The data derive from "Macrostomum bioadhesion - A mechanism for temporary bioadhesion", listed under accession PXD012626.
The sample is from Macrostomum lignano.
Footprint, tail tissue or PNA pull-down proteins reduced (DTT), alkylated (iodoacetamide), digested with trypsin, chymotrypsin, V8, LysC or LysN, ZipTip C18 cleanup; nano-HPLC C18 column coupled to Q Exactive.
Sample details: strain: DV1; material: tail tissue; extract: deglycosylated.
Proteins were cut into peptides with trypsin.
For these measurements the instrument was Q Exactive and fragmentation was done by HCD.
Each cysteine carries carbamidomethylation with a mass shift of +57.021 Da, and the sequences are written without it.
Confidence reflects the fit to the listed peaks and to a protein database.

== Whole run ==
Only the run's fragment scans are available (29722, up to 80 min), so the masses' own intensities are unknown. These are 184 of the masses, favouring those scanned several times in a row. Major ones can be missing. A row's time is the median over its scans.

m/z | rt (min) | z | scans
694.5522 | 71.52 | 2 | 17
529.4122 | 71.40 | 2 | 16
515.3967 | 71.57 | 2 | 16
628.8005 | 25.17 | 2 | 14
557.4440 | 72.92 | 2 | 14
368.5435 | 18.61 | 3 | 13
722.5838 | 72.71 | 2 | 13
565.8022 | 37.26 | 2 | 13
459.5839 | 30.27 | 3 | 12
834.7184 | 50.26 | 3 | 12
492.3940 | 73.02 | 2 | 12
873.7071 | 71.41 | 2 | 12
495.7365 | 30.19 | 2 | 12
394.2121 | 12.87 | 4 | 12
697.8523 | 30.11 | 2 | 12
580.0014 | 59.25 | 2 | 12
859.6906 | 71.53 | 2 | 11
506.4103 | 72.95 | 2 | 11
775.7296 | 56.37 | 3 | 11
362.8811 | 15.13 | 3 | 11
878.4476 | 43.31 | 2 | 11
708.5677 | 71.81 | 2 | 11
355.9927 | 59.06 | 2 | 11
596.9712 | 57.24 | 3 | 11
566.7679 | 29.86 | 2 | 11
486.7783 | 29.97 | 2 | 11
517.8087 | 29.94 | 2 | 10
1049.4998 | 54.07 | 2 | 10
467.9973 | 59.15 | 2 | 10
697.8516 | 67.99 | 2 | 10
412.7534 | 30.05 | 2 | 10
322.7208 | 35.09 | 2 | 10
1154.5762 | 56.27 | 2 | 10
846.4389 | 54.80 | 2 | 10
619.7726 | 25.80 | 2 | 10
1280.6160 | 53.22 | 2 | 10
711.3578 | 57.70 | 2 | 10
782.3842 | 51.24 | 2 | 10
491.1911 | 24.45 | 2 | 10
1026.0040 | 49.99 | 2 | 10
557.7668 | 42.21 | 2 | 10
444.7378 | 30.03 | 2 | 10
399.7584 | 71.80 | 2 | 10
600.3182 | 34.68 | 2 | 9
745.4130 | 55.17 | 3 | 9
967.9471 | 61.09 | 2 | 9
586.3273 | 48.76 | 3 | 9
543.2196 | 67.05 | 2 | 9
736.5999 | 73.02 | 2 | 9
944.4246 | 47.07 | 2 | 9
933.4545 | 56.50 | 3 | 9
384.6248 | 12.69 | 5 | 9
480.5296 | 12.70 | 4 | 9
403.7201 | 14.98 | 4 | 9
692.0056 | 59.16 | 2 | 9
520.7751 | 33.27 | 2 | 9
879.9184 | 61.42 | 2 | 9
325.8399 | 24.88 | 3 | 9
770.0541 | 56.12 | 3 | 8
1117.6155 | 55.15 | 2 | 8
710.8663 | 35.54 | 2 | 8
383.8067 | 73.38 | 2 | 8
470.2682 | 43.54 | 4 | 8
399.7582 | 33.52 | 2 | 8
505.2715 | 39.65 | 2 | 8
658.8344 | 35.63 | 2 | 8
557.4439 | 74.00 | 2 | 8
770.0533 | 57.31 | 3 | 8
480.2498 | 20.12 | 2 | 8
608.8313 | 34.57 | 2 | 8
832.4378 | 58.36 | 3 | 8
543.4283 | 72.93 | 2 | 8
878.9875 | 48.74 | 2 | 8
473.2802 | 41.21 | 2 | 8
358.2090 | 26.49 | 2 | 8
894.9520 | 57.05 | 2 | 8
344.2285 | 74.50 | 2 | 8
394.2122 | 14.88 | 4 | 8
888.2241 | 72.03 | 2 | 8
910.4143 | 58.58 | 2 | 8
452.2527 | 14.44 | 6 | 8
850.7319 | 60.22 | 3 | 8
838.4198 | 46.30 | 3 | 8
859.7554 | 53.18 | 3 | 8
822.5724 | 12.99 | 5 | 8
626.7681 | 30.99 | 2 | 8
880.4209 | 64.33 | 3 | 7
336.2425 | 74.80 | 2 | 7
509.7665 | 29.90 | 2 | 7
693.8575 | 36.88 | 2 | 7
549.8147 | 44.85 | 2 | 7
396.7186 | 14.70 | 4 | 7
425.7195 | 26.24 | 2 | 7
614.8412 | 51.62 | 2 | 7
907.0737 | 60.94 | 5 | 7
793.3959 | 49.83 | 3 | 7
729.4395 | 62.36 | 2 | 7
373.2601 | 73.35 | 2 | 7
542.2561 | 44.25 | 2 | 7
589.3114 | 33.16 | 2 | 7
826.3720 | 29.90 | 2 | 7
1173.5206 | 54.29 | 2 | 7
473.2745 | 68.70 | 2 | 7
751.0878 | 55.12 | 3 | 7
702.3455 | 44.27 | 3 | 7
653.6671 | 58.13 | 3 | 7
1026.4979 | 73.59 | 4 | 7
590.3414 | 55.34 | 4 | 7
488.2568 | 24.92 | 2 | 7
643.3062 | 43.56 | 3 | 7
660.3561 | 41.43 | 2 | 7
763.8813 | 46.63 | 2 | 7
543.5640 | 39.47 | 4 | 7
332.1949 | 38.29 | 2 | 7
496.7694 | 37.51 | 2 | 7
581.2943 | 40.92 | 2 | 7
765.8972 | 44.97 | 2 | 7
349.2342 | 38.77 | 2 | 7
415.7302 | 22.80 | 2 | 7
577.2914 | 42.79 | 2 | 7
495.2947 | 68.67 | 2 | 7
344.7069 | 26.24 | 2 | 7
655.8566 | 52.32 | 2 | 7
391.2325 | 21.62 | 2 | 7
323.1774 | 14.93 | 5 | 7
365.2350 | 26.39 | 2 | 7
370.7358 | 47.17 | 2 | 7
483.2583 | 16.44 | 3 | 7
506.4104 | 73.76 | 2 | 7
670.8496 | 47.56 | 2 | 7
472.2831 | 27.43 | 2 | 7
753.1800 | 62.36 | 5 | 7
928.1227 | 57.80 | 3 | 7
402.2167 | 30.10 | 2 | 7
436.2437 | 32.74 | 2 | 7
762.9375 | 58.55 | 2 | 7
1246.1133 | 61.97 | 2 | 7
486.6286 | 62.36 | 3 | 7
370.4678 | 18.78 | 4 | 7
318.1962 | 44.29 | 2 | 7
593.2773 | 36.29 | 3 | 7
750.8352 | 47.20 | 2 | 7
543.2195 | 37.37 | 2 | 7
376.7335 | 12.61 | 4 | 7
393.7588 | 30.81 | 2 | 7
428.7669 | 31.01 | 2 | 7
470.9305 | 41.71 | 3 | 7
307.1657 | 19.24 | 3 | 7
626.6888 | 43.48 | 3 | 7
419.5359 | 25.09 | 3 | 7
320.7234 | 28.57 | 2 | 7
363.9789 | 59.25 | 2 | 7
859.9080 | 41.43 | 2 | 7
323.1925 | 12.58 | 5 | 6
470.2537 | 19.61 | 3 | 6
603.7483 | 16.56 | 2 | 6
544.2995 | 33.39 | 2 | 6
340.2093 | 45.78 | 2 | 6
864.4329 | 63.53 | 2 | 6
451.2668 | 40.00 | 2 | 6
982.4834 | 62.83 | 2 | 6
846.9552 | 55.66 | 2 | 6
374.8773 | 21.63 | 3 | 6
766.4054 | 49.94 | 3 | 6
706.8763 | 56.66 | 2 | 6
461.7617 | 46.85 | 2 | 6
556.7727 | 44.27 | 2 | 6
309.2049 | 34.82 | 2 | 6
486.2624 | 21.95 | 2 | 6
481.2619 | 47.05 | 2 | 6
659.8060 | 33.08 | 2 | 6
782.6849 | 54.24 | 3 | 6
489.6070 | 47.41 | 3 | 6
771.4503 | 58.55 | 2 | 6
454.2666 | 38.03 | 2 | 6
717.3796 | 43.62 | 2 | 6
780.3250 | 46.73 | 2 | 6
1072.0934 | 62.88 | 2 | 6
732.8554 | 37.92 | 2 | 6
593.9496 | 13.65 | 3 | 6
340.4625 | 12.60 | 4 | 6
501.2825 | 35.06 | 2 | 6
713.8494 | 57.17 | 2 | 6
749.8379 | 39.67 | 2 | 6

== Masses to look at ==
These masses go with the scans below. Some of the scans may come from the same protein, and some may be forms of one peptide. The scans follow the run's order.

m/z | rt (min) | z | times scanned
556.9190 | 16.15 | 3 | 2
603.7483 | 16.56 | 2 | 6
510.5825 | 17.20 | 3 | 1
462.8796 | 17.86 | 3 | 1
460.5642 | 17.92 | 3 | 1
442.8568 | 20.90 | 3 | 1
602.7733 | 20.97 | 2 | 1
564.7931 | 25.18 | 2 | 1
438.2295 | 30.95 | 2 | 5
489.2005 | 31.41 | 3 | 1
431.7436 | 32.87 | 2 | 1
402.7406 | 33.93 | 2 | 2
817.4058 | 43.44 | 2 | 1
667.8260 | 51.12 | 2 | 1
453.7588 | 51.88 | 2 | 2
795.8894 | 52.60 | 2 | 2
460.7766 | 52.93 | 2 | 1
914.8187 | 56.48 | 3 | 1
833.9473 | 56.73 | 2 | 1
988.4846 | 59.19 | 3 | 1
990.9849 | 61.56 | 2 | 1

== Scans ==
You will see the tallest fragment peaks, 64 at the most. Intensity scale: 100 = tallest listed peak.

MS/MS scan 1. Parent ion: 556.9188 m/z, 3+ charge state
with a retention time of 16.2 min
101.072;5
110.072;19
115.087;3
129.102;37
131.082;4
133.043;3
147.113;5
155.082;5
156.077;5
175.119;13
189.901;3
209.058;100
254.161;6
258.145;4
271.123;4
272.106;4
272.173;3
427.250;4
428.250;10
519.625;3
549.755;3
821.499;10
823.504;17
Best candidate: unassigned

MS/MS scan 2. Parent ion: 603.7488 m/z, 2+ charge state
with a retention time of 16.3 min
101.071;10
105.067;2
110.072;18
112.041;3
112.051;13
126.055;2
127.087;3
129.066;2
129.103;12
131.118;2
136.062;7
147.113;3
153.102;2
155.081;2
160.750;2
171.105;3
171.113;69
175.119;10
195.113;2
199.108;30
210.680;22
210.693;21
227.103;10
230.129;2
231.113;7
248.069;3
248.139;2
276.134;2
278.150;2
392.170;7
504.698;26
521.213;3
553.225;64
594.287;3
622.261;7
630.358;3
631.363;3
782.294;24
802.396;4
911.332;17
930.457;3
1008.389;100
Best candidate: TPPECTECGR (confidence 0.99)
From: Uncharacterized protein (BOX15_Mlig014137g1, A0A267DXG3)
Fragment matches:
m/z 171.113: a2
m/z 175.119: y1
m/z 195.113: PP internal
m/z 199.108: b2
m/z 227.103: PE internal
m/z 278.150: b3-H2O
m/z 392.170: y3
m/z 504.698: y8 2+
m/z 521.213: y4
m/z 553.225: y9 2+
m/z 622.261: y5
m/z 782.294: y6
m/z 911.332: y7
m/z 1008.389: y8

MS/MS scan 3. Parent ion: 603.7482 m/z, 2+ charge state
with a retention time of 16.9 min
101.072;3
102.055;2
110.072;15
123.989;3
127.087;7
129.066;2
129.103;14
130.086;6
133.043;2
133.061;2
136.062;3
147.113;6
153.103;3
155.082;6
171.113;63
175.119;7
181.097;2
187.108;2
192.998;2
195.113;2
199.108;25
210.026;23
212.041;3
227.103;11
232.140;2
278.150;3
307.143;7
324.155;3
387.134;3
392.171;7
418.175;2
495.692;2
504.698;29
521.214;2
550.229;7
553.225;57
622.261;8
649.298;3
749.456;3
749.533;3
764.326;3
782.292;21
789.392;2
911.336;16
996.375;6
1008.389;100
The same precursor as scan 2. The peaks in common include scan 2's y3, y4, y5, y6, y7, y8, y8 2+ and y9 2+.
Best candidate: TPPECTECGR (confidence 0.99)
From: Uncharacterized protein (BOX15_Mlig014137g1, A0A267DXG3)
Fragment matches:
m/z 102.055: Imm-E
m/z 133.043: Imm-C(cam)
m/z 171.113: a2
m/z 175.119: y1
m/z 181.097: b2-H2O
m/z 195.113: PP internal
m/z 199.108: b2
m/z 227.103: PE internal
m/z 232.140: y2
m/z 278.150: b3-H2O
m/z 324.155: PPE internal
m/z 387.134: PEC internal
m/z 392.171: y3
m/z 495.692: y8-H2O 2+
m/z 504.698: y8 2+
m/z 521.214: y4
m/z 553.225: y9 2+
m/z 622.261: y5
m/z 782.292: y6
m/z 911.336: y7
m/z 1008.389: y8

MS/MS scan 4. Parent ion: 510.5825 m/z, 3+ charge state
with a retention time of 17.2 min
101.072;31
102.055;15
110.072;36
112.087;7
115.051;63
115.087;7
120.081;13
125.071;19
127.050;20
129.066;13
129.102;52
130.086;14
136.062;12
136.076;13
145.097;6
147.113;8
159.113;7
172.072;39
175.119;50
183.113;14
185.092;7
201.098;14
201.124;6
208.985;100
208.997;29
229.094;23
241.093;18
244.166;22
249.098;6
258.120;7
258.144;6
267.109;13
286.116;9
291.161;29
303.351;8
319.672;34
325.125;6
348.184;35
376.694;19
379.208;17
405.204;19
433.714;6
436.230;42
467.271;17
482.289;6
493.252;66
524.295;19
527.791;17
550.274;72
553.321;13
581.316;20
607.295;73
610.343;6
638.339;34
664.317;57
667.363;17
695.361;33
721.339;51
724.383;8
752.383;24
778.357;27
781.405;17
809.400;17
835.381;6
Best candidate: RPAAAGGGGGGGGGGGGGFR (confidence 0.99)
From: CCHC-type domain-containing protein (BOX15_Mlig030536g2, A0A267GI02)
Fragment matches:
m/z 101.072: AG-CO internal
m/z 112.087: Imm-R-NH3
m/z 115.051: GG internal
m/z 120.081: Imm-F
m/z 129.066: AG internal
m/z 172.072: GGG internal
m/z 175.119: y1
m/z 229.094: GGGG internal
m/z 291.161: b7 2+
m/z 319.672: b8 2+
m/z 348.184: b9 2+
m/z 376.694: b10 2+
m/z 379.208: y3
m/z 405.204: b11 2+
m/z 433.714: b12 2+
m/z 436.230: y4
m/z 467.271: b5
m/z 493.252: y5
m/z 524.295: b6
m/z 550.274: y6
m/z 553.321: a7
m/z 581.316: b7
m/z 607.295: y7
m/z 610.343: a8
m/z 638.339: b8
m/z 664.317: y8
m/z 667.363: a9
m/z 695.361: b9
m/z 721.339: y9
m/z 724.383: a10
m/z 752.383: b10
m/z 778.357: y10
m/z 781.405: a11
m/z 809.400: b11
m/z 835.381: y11

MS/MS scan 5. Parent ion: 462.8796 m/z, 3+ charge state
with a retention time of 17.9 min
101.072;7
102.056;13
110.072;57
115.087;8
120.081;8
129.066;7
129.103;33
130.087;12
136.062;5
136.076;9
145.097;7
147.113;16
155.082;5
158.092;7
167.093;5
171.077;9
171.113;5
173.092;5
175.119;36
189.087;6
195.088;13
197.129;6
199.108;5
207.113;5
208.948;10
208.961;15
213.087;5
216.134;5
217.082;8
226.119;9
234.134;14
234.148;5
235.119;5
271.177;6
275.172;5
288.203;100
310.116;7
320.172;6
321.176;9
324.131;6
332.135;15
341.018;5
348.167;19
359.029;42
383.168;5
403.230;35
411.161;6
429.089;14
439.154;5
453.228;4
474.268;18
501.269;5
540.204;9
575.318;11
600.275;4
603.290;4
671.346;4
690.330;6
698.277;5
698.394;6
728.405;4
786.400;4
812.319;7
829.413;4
Best candidate: TDGHETGNTADLR (confidence 0.99)
From: PCIF1 WW domain-containing protein (BOX15_Mlig000263g6, A0A267E5H1)
Fragment matches:
m/z 102.056: Imm-E
m/z 110.072: Imm-H
m/z 145.097: TA-CO internal
m/z 155.082: TA-H2O internal
m/z 158.092: y1-NH3
m/z 167.093: GH-CO internal
m/z 173.092: TA internal
m/z 175.119: y1
m/z 189.087: a2
m/z 195.088: GH internal
m/z 217.082: b2
m/z 271.177: y2-NH3
m/z 288.203: y2
m/z 310.116: DGH internal
m/z 324.131: GHE internal
m/z 383.168: a4
m/z 403.230: y3
m/z 411.161: b4
m/z 439.154: DGHE internal
m/z 474.268: y4
m/z 540.204: b5
m/z 575.318: y5
m/z 671.346: y6-H2O
m/z 698.277: b7
m/z 812.319: b8
m/z 829.413: y8-H2O

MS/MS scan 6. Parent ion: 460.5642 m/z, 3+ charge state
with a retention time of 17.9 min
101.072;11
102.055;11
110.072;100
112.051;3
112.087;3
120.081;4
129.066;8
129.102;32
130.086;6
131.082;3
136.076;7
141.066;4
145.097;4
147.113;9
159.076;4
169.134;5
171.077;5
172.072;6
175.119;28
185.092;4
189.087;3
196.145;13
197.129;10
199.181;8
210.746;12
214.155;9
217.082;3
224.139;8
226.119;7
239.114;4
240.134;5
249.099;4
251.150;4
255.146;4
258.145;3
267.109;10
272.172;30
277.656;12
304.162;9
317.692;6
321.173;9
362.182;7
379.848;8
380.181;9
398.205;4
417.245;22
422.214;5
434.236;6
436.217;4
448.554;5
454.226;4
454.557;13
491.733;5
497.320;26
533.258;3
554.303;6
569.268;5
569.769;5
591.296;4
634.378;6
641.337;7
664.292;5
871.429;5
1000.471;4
Best candidate: QLHETESHLER as its M+1 isotope (confidence 0.99)
From: Coiled-coil domain-containing protein 40 (BOX15_Mlig020612g1, A0A267F5J2)
Fragment matches:
m/z 101.072: a1
m/z 102.055: Imm-E
m/z 110.072: Imm-H
m/z 112.087: Imm-R-NH3
m/z 175.119: y1
m/z 189.087: ES-CO internal
m/z 214.155: a2
m/z 217.082: ES internal
m/z 224.139: b2-H2O
m/z 239.114: HE-CO internal
m/z 249.099: HE-H2O internal
m/z 251.150: LH internal
m/z 267.109: HE internal
m/z 277.656: y4 2+
m/z 304.162: y2
m/z 321.173: y5 2+
m/z 362.182: b3-NH3
m/z 379.848: y9 3+
m/z 380.181: y9 3+ isotope
m/z 417.245: y3
m/z 436.217: y7 2+
m/z 454.226: parent-H2O 3+
m/z 454.557: parent-NH3 3+
m/z 491.733: y8-H2O 2+
m/z 554.303: y4
m/z 569.268: y9 2+
m/z 569.769: y9 2+ isotope
m/z 641.337: y5
m/z 871.429: y7
m/z 1000.471: y8

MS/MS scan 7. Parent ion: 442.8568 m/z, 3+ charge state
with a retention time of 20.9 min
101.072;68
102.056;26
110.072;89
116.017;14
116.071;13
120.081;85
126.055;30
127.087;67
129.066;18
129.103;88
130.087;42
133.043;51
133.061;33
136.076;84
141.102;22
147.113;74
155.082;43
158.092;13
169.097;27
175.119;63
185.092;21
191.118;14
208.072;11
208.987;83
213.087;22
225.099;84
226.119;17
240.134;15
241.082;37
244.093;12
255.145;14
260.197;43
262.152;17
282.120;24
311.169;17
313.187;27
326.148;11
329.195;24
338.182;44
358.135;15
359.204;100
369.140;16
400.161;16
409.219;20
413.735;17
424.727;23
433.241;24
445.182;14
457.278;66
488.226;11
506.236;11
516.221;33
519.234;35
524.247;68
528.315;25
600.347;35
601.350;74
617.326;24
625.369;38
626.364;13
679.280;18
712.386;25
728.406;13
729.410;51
Best candidate: SGHYAYECPSR (confidence 0.98)
From: CCHC-type domain-containing protein (BOX15_Mlig030536g2, A0A267GI02)
Fragment matches:
m/z 102.056: Imm-E
m/z 110.072: Imm-H
m/z 133.043: Imm-C(cam)
m/z 136.076: Imm-Y
m/z 158.092: y1-NH3
m/z 175.119: y1
m/z 262.152: y2
m/z 282.120: b3
m/z 359.204: y3
m/z 445.182: b4
m/z 488.226: a5
m/z 516.221: b5
m/z 519.234: y4
m/z 679.280: b6

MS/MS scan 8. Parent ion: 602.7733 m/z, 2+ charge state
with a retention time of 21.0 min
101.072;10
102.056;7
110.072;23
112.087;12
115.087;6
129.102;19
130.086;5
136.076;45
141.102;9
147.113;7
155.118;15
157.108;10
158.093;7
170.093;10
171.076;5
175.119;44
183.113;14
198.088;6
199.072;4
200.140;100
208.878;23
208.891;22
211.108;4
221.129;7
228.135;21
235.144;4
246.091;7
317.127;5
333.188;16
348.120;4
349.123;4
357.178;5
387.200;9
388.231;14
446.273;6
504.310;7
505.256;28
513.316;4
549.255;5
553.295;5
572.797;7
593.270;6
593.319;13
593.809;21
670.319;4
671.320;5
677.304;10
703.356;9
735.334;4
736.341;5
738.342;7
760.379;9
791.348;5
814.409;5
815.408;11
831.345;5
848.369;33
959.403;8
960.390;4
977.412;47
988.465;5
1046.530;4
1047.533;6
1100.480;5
Best candidate: NIEGNGDACVR (confidence 0.99)
From: UPAR/Ly6 domain-containing protein (BOX15_Mlig018876g3, A0A267ECX5)
Fragment matches:
m/z 102.056: Imm-E
m/z 112.087: Imm-R-NH3
m/z 157.108: y1-H2O
m/z 158.093: y1-NH3
m/z 175.119: y1
m/z 200.140: a2
m/z 211.108: b2-NH3
m/z 228.135: b2
m/z 357.178: b3
m/z 505.256: y4
m/z 677.304: y6
m/z 791.348: y7
m/z 831.345: y8-NH3
m/z 848.369: y8
m/z 959.403: y9-H2O
m/z 960.390: y9-NH3
m/z 977.412: y9

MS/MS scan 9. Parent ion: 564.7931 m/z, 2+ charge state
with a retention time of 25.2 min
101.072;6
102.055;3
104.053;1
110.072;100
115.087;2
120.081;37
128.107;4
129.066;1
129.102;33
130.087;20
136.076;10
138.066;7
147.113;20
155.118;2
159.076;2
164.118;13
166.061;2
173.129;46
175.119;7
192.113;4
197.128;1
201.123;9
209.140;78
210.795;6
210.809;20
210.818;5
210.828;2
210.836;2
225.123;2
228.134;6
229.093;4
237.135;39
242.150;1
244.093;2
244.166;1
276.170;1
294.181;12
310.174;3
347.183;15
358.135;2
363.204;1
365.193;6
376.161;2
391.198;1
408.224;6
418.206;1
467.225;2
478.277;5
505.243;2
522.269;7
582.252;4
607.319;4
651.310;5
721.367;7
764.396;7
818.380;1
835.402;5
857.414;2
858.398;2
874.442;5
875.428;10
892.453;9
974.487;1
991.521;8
Best candidate: HVQLENNFK (confidence 0.99)
From: Ig-like domain-containing protein (BOX15_Mlig000707g2, A0A267GQS2)
Fragment matches:
m/z 101.072: Imm-Q
m/z 102.055: Imm-E
m/z 110.072: Imm-H
m/z 120.081: Imm-F
m/z 129.102: y1-H2O
m/z 130.087: y1-NH3
m/z 147.113: y1
m/z 209.140: a2
m/z 228.134: VQ internal
m/z 229.093: NN internal
m/z 237.135: b2
m/z 242.150: QL internal
m/z 244.093: EN internal
m/z 276.170: y2-H2O
m/z 294.181: y2
m/z 347.183: b3-H2O
m/z 358.135: ENN internal
m/z 365.193: b3
m/z 376.161: NNF internal
m/z 391.198: y3-NH3
m/z 408.224: y3
m/z 418.206: b7 2+
m/z 478.277: b4
m/z 505.243: y4-NH3
m/z 522.269: y4
m/z 607.319: b5
m/z 651.310: y5
m/z 721.367: b6
m/z 764.396: y6
m/z 818.380: b7-NH3
m/z 835.402: b7
m/z 874.442: y7-H2O
m/z 875.428: y7-NH3
m/z 892.453: y7
m/z 974.487: y8-NH3
m/z 991.521: y8

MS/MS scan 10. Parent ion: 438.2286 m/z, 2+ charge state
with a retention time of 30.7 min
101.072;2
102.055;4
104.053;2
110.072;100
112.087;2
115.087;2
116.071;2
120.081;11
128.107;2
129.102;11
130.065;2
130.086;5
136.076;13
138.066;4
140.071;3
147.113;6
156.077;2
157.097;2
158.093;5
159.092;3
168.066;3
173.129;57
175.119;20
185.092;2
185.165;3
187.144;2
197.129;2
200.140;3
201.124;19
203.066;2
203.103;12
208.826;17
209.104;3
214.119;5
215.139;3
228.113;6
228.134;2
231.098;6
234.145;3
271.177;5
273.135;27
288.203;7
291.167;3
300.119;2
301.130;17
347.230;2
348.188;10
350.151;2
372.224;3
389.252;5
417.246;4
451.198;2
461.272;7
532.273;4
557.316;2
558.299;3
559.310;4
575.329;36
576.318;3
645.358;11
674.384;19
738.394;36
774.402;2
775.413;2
Best candidate: TELEDLR (confidence 0.85) or something unlisted (confidence 0.15)
From: Fmp27_GFWDK domain-containing protein (A0A1I8HTD5)
Fragment matches:
m/z 102.055: Imm-E
m/z 112.087: Imm-R-NH3
m/z 158.093: y1-NH3
m/z 175.119: y1
m/z 203.103: a2
m/z 231.098: b2
m/z 271.177: y2-NH3
m/z 288.203: y2
m/z 532.273: y4
m/z 645.358: y5
m/z 774.402: y6

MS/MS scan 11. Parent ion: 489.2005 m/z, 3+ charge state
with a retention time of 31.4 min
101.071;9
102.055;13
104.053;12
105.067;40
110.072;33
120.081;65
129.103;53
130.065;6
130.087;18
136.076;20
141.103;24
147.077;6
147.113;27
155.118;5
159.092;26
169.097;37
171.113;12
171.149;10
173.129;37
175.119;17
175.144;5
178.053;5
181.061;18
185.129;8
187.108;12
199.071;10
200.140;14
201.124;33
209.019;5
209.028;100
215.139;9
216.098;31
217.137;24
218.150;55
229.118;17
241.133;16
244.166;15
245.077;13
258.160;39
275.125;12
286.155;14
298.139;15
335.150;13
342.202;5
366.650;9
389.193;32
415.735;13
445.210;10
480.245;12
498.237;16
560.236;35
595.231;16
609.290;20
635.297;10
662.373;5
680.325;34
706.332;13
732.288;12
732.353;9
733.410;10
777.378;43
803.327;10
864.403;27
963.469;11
Best candidate: VDEGDFAHMECR (confidence 0.90)
From: Ig-like domain-containing protein (BOX15_Mlig000707g2, A0A267GQS2)
Fragment matches:
m/z 102.055: Imm-E
m/z 104.053: Imm-M
m/z 110.072: Imm-H
m/z 120.081: Imm-F
m/z 175.119: y1
m/z 187.108: a2
m/z 335.150: y2
m/z 366.650: y5 2+
m/z 595.231: y4
m/z 732.288: y5
m/z 803.327: y6

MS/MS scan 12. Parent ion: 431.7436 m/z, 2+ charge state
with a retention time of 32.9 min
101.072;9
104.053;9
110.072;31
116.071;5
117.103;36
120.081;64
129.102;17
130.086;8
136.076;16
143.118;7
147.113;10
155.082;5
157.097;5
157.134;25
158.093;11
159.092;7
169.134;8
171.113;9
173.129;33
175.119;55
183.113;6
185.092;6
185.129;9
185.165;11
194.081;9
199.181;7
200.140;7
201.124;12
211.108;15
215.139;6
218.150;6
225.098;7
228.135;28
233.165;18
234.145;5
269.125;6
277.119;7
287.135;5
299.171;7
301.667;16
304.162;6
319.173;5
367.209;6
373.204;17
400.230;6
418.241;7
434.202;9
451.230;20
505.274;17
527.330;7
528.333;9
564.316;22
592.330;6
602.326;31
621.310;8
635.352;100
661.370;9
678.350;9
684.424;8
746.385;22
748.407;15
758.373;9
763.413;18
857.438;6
Best candidate: VQALFER (confidence 0.99)
From: Ig-like domain-containing protein (BOX15_Mlig000707g2, A0A267GQS2)
Fragment matches:
m/z 101.072: Imm-Q
m/z 120.081: Imm-F
m/z 157.134: AL-CO internal
m/z 158.093: y1-NH3
m/z 175.119: y1
m/z 185.129: AL internal
m/z 200.140: a2
m/z 211.108: b2-NH3
m/z 228.135: b2
m/z 277.119: FE internal
m/z 287.135: y2-NH3
m/z 299.171: b3
m/z 304.162: y2
m/z 373.204: y6-H2O 2+
m/z 434.202: y3-NH3
m/z 451.230: y3
m/z 564.316: y4
m/z 635.352: y5
m/z 746.385: y6-NH3
m/z 763.413: y6

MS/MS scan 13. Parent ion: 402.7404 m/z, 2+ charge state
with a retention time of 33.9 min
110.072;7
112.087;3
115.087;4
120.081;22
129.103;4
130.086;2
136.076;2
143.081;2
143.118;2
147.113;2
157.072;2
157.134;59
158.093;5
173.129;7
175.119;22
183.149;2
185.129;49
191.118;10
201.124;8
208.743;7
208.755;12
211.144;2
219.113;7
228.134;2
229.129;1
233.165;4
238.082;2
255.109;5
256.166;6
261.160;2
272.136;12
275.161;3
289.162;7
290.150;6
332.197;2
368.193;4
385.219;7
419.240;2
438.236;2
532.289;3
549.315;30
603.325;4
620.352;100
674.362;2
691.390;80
Best candidate: IAAFLNR (confidence 0.90)
From: glutathione transferase (A0A1I8HV54)
Fragment matches:
m/z 112.087: Imm-R-NH3
m/z 115.087: AA-CO internal
m/z 120.081: Imm-F
m/z 143.081: AA internal
m/z 157.134: a2
m/z 158.093: y1-NH3
m/z 175.119: y1
m/z 185.129: b2
m/z 191.118: AF-CO internal
m/z 219.113: AF internal
m/z 228.134: LN internal
m/z 233.165: FL-CO internal
m/z 256.166: b3
m/z 261.160: FL internal
m/z 272.136: y2-NH3
m/z 275.161: y4 2+
m/z 289.162: y2
m/z 290.150: AAF internal
m/z 332.197: AFL internal
m/z 532.289: y4-NH3
m/z 549.315: y4
m/z 603.325: y5-NH3
m/z 620.352: y5
m/z 674.362: y6-NH3
m/z 691.390: y6

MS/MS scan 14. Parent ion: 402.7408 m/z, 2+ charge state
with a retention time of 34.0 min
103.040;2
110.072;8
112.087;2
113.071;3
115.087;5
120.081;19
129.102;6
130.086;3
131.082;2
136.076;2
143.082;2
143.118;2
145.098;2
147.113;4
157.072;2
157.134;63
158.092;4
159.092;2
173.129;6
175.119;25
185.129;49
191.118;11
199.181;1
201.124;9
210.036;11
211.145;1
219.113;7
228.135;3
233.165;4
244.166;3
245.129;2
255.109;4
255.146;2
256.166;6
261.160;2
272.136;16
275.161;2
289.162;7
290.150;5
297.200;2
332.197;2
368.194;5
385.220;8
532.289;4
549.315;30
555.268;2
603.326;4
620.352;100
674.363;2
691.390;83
The same precursor as scan 13 and at about the same time. Recurring here: that scan's b2, b3, y1, y2, y4, y4 2+, y5 and y6.
Best candidate: IAAFLNR (confidence 0.95)
From: glutathione transferase (A0A1I8HV54)
Fragment matches:
m/z 112.087: Imm-R-NH3
m/z 115.087: AA-CO internal
m/z 120.081: Imm-F
m/z 143.082: AA internal
m/z 157.134: a2
m/z 158.092: y1-NH3
m/z 175.119: y1
m/z 185.129: b2
m/z 191.118: AF-CO internal
m/z 219.113: AF internal
m/z 228.135: LN internal
m/z 233.165: FL-CO internal
m/z 256.166: b3
m/z 261.160: FL internal
m/z 272.136: y2-NH3
m/z 275.161: y4 2+
m/z 289.162: y2
m/z 290.150: AAF internal
m/z 332.197: AFL internal
m/z 385.220: b4-H2O
m/z 532.289: y4-NH3
m/z 549.315: y4
m/z 603.326: y5-NH3
m/z 620.352: y5
m/z 674.363: y6-NH3
m/z 691.390: y6

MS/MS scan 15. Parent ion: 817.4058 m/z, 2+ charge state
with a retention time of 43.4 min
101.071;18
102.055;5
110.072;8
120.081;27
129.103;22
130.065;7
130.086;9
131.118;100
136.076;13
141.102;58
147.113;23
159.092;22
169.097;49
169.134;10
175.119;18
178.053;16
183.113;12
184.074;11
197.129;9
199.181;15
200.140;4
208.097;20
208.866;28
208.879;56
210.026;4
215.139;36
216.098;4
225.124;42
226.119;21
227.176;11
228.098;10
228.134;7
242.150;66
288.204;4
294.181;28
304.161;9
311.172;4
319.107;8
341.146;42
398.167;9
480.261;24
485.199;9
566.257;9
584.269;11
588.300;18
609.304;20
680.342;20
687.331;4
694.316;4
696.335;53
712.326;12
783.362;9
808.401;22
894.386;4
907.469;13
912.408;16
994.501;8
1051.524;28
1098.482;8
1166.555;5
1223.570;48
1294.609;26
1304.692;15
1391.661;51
Best candidate: LQPAGDGSVQAEWFK as its M+1 isotope (confidence 0.99)
From: Ig-like domain-containing protein (BOX15_Mlig000707g2, A0A267GQS2)
Fragment matches:
m/z 101.071: Imm-Q
m/z 102.055: Imm-E
m/z 120.081: Imm-F
m/z 129.103: y1-H2O
m/z 130.086: y1-NH3
m/z 141.102: PA-CO internal
m/z 147.113: y1
m/z 159.092: Imm-W
m/z 169.097: PA internal
m/z 200.140: VQ-CO internal
m/z 225.124: b2-NH3
m/z 226.119: QP internal
m/z 228.134: VQ internal
m/z 242.150: b2
m/z 294.181: y2
m/z 341.146: PAGD internal
m/z 398.167: PAGDG internal
m/z 480.261: y3
m/z 485.199: PAGDGS internal
m/z 609.304: y4
m/z 680.342: y5
m/z 687.331: y13-H2O 2+
m/z 696.335: y13 2+
m/z 808.401: y6
m/z 907.469: y7
m/z 994.501: y8
m/z 1051.524: y9
m/z 1166.555: y10
m/z 1223.570: y11
m/z 1294.609: y12
m/z 1391.661: y13

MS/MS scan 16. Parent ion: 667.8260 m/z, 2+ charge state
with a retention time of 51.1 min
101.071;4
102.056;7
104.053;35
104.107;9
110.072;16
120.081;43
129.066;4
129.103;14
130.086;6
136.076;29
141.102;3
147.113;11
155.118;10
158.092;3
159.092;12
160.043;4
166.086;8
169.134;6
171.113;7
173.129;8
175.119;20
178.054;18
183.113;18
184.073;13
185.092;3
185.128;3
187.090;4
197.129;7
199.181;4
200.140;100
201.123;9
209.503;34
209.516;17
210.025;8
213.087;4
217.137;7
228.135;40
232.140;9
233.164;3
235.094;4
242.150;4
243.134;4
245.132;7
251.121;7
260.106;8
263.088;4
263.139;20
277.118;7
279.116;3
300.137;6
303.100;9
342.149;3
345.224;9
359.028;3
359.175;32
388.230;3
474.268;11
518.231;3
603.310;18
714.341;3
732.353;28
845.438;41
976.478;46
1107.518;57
Best candidate: NLMMLEEELGR (confidence 0.99)
From: Ig-like domain-containing protein (BOX15_Mlig000707g2, A0A267GQS2)
Fragment matches:
m/z 102.056: Imm-E
m/z 104.053: Imm-M
m/z 158.092: y1-NH3
m/z 171.113: LG internal
m/z 175.119: y1
m/z 200.140: a2
m/z 217.137: LM-CO internal
m/z 228.135: b2
m/z 232.140: y2
m/z 235.094: MM-CO internal
m/z 243.134: LE internal
m/z 245.132: LM internal
m/z 263.088: MM internal
m/z 342.149: b3-NH3
m/z 345.224: y3
m/z 359.175: b3
m/z 474.268: y4
m/z 845.438: y7
m/z 976.478: y8
m/z 1107.518: y9

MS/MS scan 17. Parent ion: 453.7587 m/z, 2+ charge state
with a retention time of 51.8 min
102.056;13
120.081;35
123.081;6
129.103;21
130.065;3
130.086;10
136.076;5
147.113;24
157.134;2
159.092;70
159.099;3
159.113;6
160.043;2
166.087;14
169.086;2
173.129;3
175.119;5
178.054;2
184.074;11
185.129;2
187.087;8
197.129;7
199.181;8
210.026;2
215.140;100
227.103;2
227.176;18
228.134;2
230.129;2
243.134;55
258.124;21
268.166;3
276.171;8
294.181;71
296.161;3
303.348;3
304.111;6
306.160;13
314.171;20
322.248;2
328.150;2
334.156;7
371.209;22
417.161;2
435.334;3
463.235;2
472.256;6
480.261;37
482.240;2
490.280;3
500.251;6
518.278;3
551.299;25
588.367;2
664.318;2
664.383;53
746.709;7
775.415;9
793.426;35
Best candidate: IELAWFK (confidence 0.99)
From: Ig-like domain-containing protein (BOX15_Mlig000707g2, A0A267GQS2)
Fragment matches:
m/z 102.056: Imm-E
m/z 120.081: Imm-F
m/z 129.103: y1-H2O
m/z 130.086: y1-NH3
m/z 147.113: y1
m/z 157.134: LA-CO internal
m/z 159.092: Imm-W
m/z 185.129: LA internal
m/z 215.140: a2
m/z 230.129: AW-CO internal
m/z 243.134: b2
m/z 258.124: AW internal
m/z 276.171: y2-H2O
m/z 294.181: y2
m/z 296.161: ELA-H2O internal
m/z 306.160: WF-CO internal
m/z 314.171: ELA internal
m/z 334.156: WF internal
m/z 371.209: LAW internal
m/z 463.235: y3-NH3
m/z 480.261: y3
m/z 500.251: ELAW internal
m/z 518.278: LAWF internal
m/z 551.299: y4
m/z 664.383: y5
m/z 775.415: y6-H2O
m/z 793.426: y6

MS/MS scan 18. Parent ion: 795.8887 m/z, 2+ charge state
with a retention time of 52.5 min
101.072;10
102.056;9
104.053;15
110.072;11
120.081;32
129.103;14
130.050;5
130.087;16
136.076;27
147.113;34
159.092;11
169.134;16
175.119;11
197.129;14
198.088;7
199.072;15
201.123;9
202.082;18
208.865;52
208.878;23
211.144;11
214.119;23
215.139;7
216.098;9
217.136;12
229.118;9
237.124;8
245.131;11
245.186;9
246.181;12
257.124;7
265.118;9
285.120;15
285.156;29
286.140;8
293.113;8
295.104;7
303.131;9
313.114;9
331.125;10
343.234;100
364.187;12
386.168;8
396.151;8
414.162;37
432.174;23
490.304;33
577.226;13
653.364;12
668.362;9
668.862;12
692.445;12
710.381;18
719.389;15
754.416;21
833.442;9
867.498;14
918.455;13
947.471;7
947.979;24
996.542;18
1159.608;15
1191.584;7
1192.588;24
Best candidate: (+42.01)-SSNTYELTYFPVK (confidence 0.99)
From: glutathione transferase (A0A1I8HV54)
Fragment matches:
m/z 102.056: a1
m/z 120.081: Imm-F
m/z 129.103: y1-H2O
m/z 130.050: b1
m/z 130.087: y1-NH3
m/z 136.076: Imm-Y
m/z 147.113: y1
m/z 169.134: PV-CO internal
m/z 197.129: PV internal
m/z 198.088: NT-H2O internal
m/z 199.072: b2-H2O
m/z 202.082: SN internal
m/z 215.139: LT internal
m/z 216.098: NT internal
m/z 237.124: TY-CO internal
m/z 245.131: FP internal
m/z 246.181: y2
m/z 265.118: TY internal
m/z 293.113: YE internal
m/z 303.131: a3
m/z 313.114: b3-H2O
m/z 331.125: b3
m/z 343.234: y3
m/z 414.162: b4-H2O
m/z 432.174: b4
m/z 490.304: y4
m/z 577.226: b5-H2O
m/z 653.364: y5
m/z 754.416: y6
m/z 867.498: y7
m/z 996.542: y8
m/z 1159.608: y9

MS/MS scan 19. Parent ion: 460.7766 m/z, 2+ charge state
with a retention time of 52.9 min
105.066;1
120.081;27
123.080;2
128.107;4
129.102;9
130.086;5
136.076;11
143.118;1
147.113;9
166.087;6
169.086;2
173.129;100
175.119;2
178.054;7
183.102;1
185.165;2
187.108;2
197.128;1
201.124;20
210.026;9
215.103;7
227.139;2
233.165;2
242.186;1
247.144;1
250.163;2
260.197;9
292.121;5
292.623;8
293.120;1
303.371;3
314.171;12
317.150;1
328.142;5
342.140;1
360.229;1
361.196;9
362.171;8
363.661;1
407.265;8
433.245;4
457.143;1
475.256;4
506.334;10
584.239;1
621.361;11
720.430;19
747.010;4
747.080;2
Best candidate: SLVDVFLK (confidence 0.99)
From: PCIF1 WW domain-containing protein (BOX15_Mlig000263g6, A0A267E5H1)
Fragment matches:
m/z 120.081: Imm-F
m/z 129.102: y1-H2O
m/z 130.086: y1-NH3
m/z 147.113: y1
m/z 173.129: a2
m/z 187.108: VD-CO internal
m/z 201.124: b2
m/z 215.103: VD internal
m/z 242.186: y2-H2O
m/z 247.144: VF internal
m/z 260.197: y2
m/z 314.171: VDV internal
m/z 360.229: VFL internal
m/z 362.171: DVF internal
m/z 407.265: y3
m/z 475.256: DVFL internal
m/z 506.334: y4
m/z 621.361: y5
m/z 720.430: y6

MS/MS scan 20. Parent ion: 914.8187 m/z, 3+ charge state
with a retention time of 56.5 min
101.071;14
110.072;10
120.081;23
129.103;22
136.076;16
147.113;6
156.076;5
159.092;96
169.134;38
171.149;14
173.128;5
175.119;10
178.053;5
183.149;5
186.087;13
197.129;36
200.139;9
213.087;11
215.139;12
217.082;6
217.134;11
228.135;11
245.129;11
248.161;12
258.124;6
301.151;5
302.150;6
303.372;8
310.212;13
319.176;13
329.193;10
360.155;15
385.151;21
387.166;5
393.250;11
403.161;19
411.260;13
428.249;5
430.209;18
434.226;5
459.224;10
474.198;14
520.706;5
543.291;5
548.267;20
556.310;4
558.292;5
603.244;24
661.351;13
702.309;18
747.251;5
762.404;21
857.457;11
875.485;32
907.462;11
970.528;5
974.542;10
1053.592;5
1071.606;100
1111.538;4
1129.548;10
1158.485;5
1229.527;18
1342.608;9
Best candidate: DTWAEVKPTTPFGQLPVLTINGETK (confidence 0.99)
From: glutathione transferase (A0A1I8HV54)
Fragment matches:
m/z 101.071: Imm-Q
m/z 120.081: Imm-F
m/z 129.103: y1-H2O
m/z 147.113: y1
m/z 159.092: Imm-W
m/z 169.134: PV-CO internal
m/z 186.087: GQ internal
m/z 197.129: PV internal
m/z 200.139: IN-CO internal
m/z 215.139: LT internal
m/z 217.082: b2
m/z 217.134: PF-CO internal
m/z 228.135: IN internal
m/z 245.129: PF internal
m/z 248.161: y2
m/z 258.124: WA internal
m/z 302.150: PFG internal
m/z 310.212: LPV internal
m/z 385.151: b3-H2O
m/z 387.166: WAE internal
m/z 403.161: b3
m/z 411.260: PVLT internal
m/z 428.249: AEVK internal
m/z 430.209: PFGQ internal
m/z 434.226: y4
m/z 474.198: b4
m/z 543.291: PFGQL internal
m/z 548.267: y5
m/z 603.244: b5
m/z 661.351: y6
m/z 702.309: b6
m/z 762.404: y7
m/z 875.485: y8
m/z 1053.592: y10-H2O
m/z 1071.606: y10
m/z 1111.538: b10-H2O
m/z 1129.548: b10

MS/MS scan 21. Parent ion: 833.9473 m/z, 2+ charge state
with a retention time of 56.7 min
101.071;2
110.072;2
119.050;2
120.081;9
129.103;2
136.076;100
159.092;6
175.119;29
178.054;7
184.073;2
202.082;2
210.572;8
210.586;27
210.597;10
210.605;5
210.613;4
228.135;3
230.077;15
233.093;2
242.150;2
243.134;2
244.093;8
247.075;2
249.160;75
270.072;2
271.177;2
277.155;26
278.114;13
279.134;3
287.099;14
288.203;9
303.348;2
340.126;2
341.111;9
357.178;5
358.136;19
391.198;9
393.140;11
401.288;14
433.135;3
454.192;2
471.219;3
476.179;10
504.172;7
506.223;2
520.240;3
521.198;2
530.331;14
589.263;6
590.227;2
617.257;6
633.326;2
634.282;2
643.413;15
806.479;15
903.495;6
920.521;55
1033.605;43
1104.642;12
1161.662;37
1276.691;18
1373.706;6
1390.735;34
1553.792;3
Best candidate: IYNDGAINYLEILR (confidence 0.99)
From: Ig-like domain-containing protein (BOX15_Mlig000707g2, A0A267GQS2)
Fragment matches:
m/z 136.076: Imm-Y
m/z 175.119: y1
m/z 202.082: ND-CO internal
m/z 228.135: IN internal
m/z 230.077: ND internal
m/z 242.150: GAI internal
m/z 243.134: LE internal
m/z 244.093: DGA internal
m/z 249.160: a2
m/z 271.177: y2-NH3
m/z 277.155: b2
m/z 278.114: YN internal
m/z 287.099: NDG internal
m/z 288.203: y2
m/z 357.178: DGAI internal
m/z 358.136: NDGA internal
m/z 391.198: b3
m/z 393.140: YND internal
m/z 401.288: y3
m/z 506.223: b4
m/z 520.240: NYLE internal
m/z 530.331: y4
m/z 617.257: b6-NH3
m/z 634.282: b6
m/z 643.413: y5
m/z 806.479: y6
m/z 903.495: y7-NH3
m/z 920.521: y7
m/z 1033.605: y8
m/z 1104.642: y9
m/z 1161.662: y10
m/z 1276.691: y11
m/z 1373.706: y12-NH3
m/z 1390.735: y12
m/z 1553.792: y13

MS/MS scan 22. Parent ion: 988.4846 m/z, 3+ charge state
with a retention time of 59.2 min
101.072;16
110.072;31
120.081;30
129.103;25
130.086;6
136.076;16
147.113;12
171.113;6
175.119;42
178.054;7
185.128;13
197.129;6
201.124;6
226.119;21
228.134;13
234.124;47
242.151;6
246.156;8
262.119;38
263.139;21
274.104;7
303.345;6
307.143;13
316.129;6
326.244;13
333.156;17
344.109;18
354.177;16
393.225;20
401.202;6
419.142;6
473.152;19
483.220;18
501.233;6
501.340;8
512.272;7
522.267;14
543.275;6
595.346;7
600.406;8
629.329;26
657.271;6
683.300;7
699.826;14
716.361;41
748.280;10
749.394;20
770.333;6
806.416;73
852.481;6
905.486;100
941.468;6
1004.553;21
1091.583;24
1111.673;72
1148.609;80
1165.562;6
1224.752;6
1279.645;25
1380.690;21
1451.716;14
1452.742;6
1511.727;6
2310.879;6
Best candidate: SKGDQLSPQQEEALATMGSVVGNLEFAR as its M+1 isotope (confidence 0.85) or something unlisted (confidence 0.15)
From: Caprin-1_dimer domain-containing protein (A0A1I8G4E3)
Fragment matches:
m/z 101.072: Imm-Q
m/z 120.081: Imm-F
m/z 175.119: y1
m/z 185.128: AL internal
m/z 201.124: LS internal
m/z 226.119: PQ internal
m/z 228.134: NL internal
m/z 242.151: QL internal
m/z 246.156: y2
m/z 354.177: PQQ internal
m/z 393.225: y3
m/z 483.220: PQQE internal
m/z 522.267: y4
m/z 629.329: b6
m/z 683.300: PQQEEA internal
m/z 699.826: b13 2+
m/z 716.361: b7
m/z 749.394: y6
m/z 806.416: y7
m/z 905.486: y8
m/z 941.468: b9
m/z 1004.553: y9
m/z 1091.583: y10
m/z 1148.609: y11
m/z 1279.645: y12
m/z 1380.690: y13
m/z 1451.716: y14
m/z 1511.727: b14

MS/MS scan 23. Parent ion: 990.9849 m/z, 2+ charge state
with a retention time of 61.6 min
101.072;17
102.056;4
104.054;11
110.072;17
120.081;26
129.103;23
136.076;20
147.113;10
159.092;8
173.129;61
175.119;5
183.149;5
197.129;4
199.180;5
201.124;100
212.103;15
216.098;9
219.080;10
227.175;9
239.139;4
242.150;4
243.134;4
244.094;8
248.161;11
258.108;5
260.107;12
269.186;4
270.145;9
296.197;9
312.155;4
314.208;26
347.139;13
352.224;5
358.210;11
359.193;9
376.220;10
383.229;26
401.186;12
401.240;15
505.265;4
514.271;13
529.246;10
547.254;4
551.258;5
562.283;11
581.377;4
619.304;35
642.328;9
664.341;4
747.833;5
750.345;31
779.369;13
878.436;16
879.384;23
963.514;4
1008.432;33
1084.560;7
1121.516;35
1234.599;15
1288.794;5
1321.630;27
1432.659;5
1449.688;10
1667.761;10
Best candidate: SLLSMQSLLEEMGGEQTK (confidence 0.99)
From: Caprin-1_dimer domain-containing protein (A0A1I8G4E3)
Fragment matches:
m/z 101.072: Imm-Q
m/z 102.056: Imm-E
m/z 104.054: Imm-M
m/z 129.103: y1-H2O
m/z 147.113: y1
m/z 173.129: a2
m/z 199.180: LL-CO internal
m/z 201.124: b2
m/z 216.098: QS internal
m/z 219.080: SM internal
m/z 227.175: LL internal
m/z 243.134: LE internal
m/z 244.094: GGE internal
m/z 248.161: y2
m/z 258.108: EQ internal
m/z 260.107: MQ internal
m/z 296.197: b3-H2O
m/z 314.208: b3
m/z 347.139: SMQ internal
m/z 358.210: y3-H2O
m/z 359.193: y3-NH3
m/z 376.220: y3
m/z 383.229: b4-H2O
m/z 401.240: b4
m/z 505.265: y4
m/z 514.271: b5-H2O
m/z 562.283: y5
m/z 619.304: y6
m/z 642.328: b6-H2O
m/z 750.345: y7
m/z 879.384: y8
m/z 1008.432: y9
m/z 1121.516: y10
m/z 1234.599: y11
m/z 1321.630: y12
m/z 1432.659: y13-NH3
m/z 1449.688: y13
m/z 1667.761: y15

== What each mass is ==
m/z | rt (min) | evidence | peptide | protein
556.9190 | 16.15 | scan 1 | unknown | -
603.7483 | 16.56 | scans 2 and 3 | TPPECTECGR | Uncharacterized protein (A0A267DXG3)
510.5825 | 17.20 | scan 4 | RPAAAGGGGGGGGGGGGGFR | CCHC-type domain-containing protein (A0A267GI02)
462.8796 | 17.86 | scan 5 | TDGHETGNTADLR | PCIF1 WW domain-containing protein (A0A267E5H1)
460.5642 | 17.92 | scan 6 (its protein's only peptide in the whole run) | QLHETESHLER as its M+1 isotope | Coiled-coil domain-containing protein 40 (A0A267F5J2) (rests on one peptide)
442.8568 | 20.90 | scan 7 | SGHYAYECPSR | CCHC-type domain-containing protein (A0A267GI02)
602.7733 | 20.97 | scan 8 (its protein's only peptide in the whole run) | NIEGNGDACVR | UPAR/Ly6 domain-containing protein (A0A267ECX5) (rests on one peptide)
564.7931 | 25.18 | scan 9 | HVQLENNFK | Ig-like domain-containing protein (A0A267GQS2)
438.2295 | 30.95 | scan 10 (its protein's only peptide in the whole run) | TELEDLR | Fmp27_GFWDK domain-containing protein (A0A1I8HTD5) (rests on one peptide)
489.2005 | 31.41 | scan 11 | VDEGDFAHMECR | Ig-like domain-containing protein (A0A267GQS2)
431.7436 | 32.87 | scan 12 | VQALFER | Ig-like domain-containing protein (A0A267GQS2)
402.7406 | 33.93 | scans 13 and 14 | IAAFLNR | glutathione transferase (A0A1I8HV54)
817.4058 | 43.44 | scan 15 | LQPAGDGSVQAEWFK as its M+1 isotope | Ig-like domain-containing protein (A0A267GQS2)
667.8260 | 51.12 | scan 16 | NLMMLEEELGR | Ig-like domain-containing protein (A0A267GQS2)
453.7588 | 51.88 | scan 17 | IELAWFK | Ig-like domain-containing protein (A0A267GQS2)
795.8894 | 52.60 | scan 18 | (+42.01)-SSNTYELTYFPVK | glutathione transferase (A0A1I8HV54)
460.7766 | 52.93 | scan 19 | SLVDVFLK | PCIF1 WW domain-containing protein (A0A267E5H1)
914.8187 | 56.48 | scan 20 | DTWAEVKPTTPFGQLPVLTINGETK | glutathione transferase (A0A1I8HV54)
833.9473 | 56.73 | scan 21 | IYNDGAINYLEILR | Ig-like domain-containing protein (A0A267GQS2)
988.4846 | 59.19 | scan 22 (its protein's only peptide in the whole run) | SKGDQLSPQQEEALATMGSVVGNLEFAR as its M+1 isotope | Caprin-1_dimer domain-containing protein (A0A1I8G4E3) (rests on one peptide)
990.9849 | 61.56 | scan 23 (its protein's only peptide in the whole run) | SLLSMQSLLEEMGGEQTK | Caprin-1_dimer domain-containing protein (A0A1I8G4E3) (rests on one peptide)

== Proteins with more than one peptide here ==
- Scans 4 and 7: 2 peptides of CCHC-type domain-containing protein (BOX15_Mlig030536g2, A0A267GI02). These scans cover residues 81-100 and 115-125 of its 203 residues.
- Scans 5 and 19: 2 peptides of PCIF1 WW domain-containing protein (BOX15_Mlig000263g6, A0A267E5H1). These scans cover residues 45-52 and 409-421 of its 1283 residues.
- Scans 9, 11, 12, 15, 16, 17 and 21: 7 peptides of Ig-like domain-containing protein (BOX15_Mlig000707g2, A0A267GQS2). These scans cover residues 99-125, 272-278, 392-398, 475-485, 692-705 and 745-753 of its 1036 residues.
- Scans 13, 14, 18 and 20: 3 peptides of glutathione transferase (A0A1I8HV54). These scans cover residues 419-431, 456-480 and 600-606 of its 620 residues.
- Scans 22 and 23: 2 peptides of Caprin-1_dimer domain-containing protein (A0A1I8G4E3). These scans cover residues 50-77 and 115-132 of its 662 residues.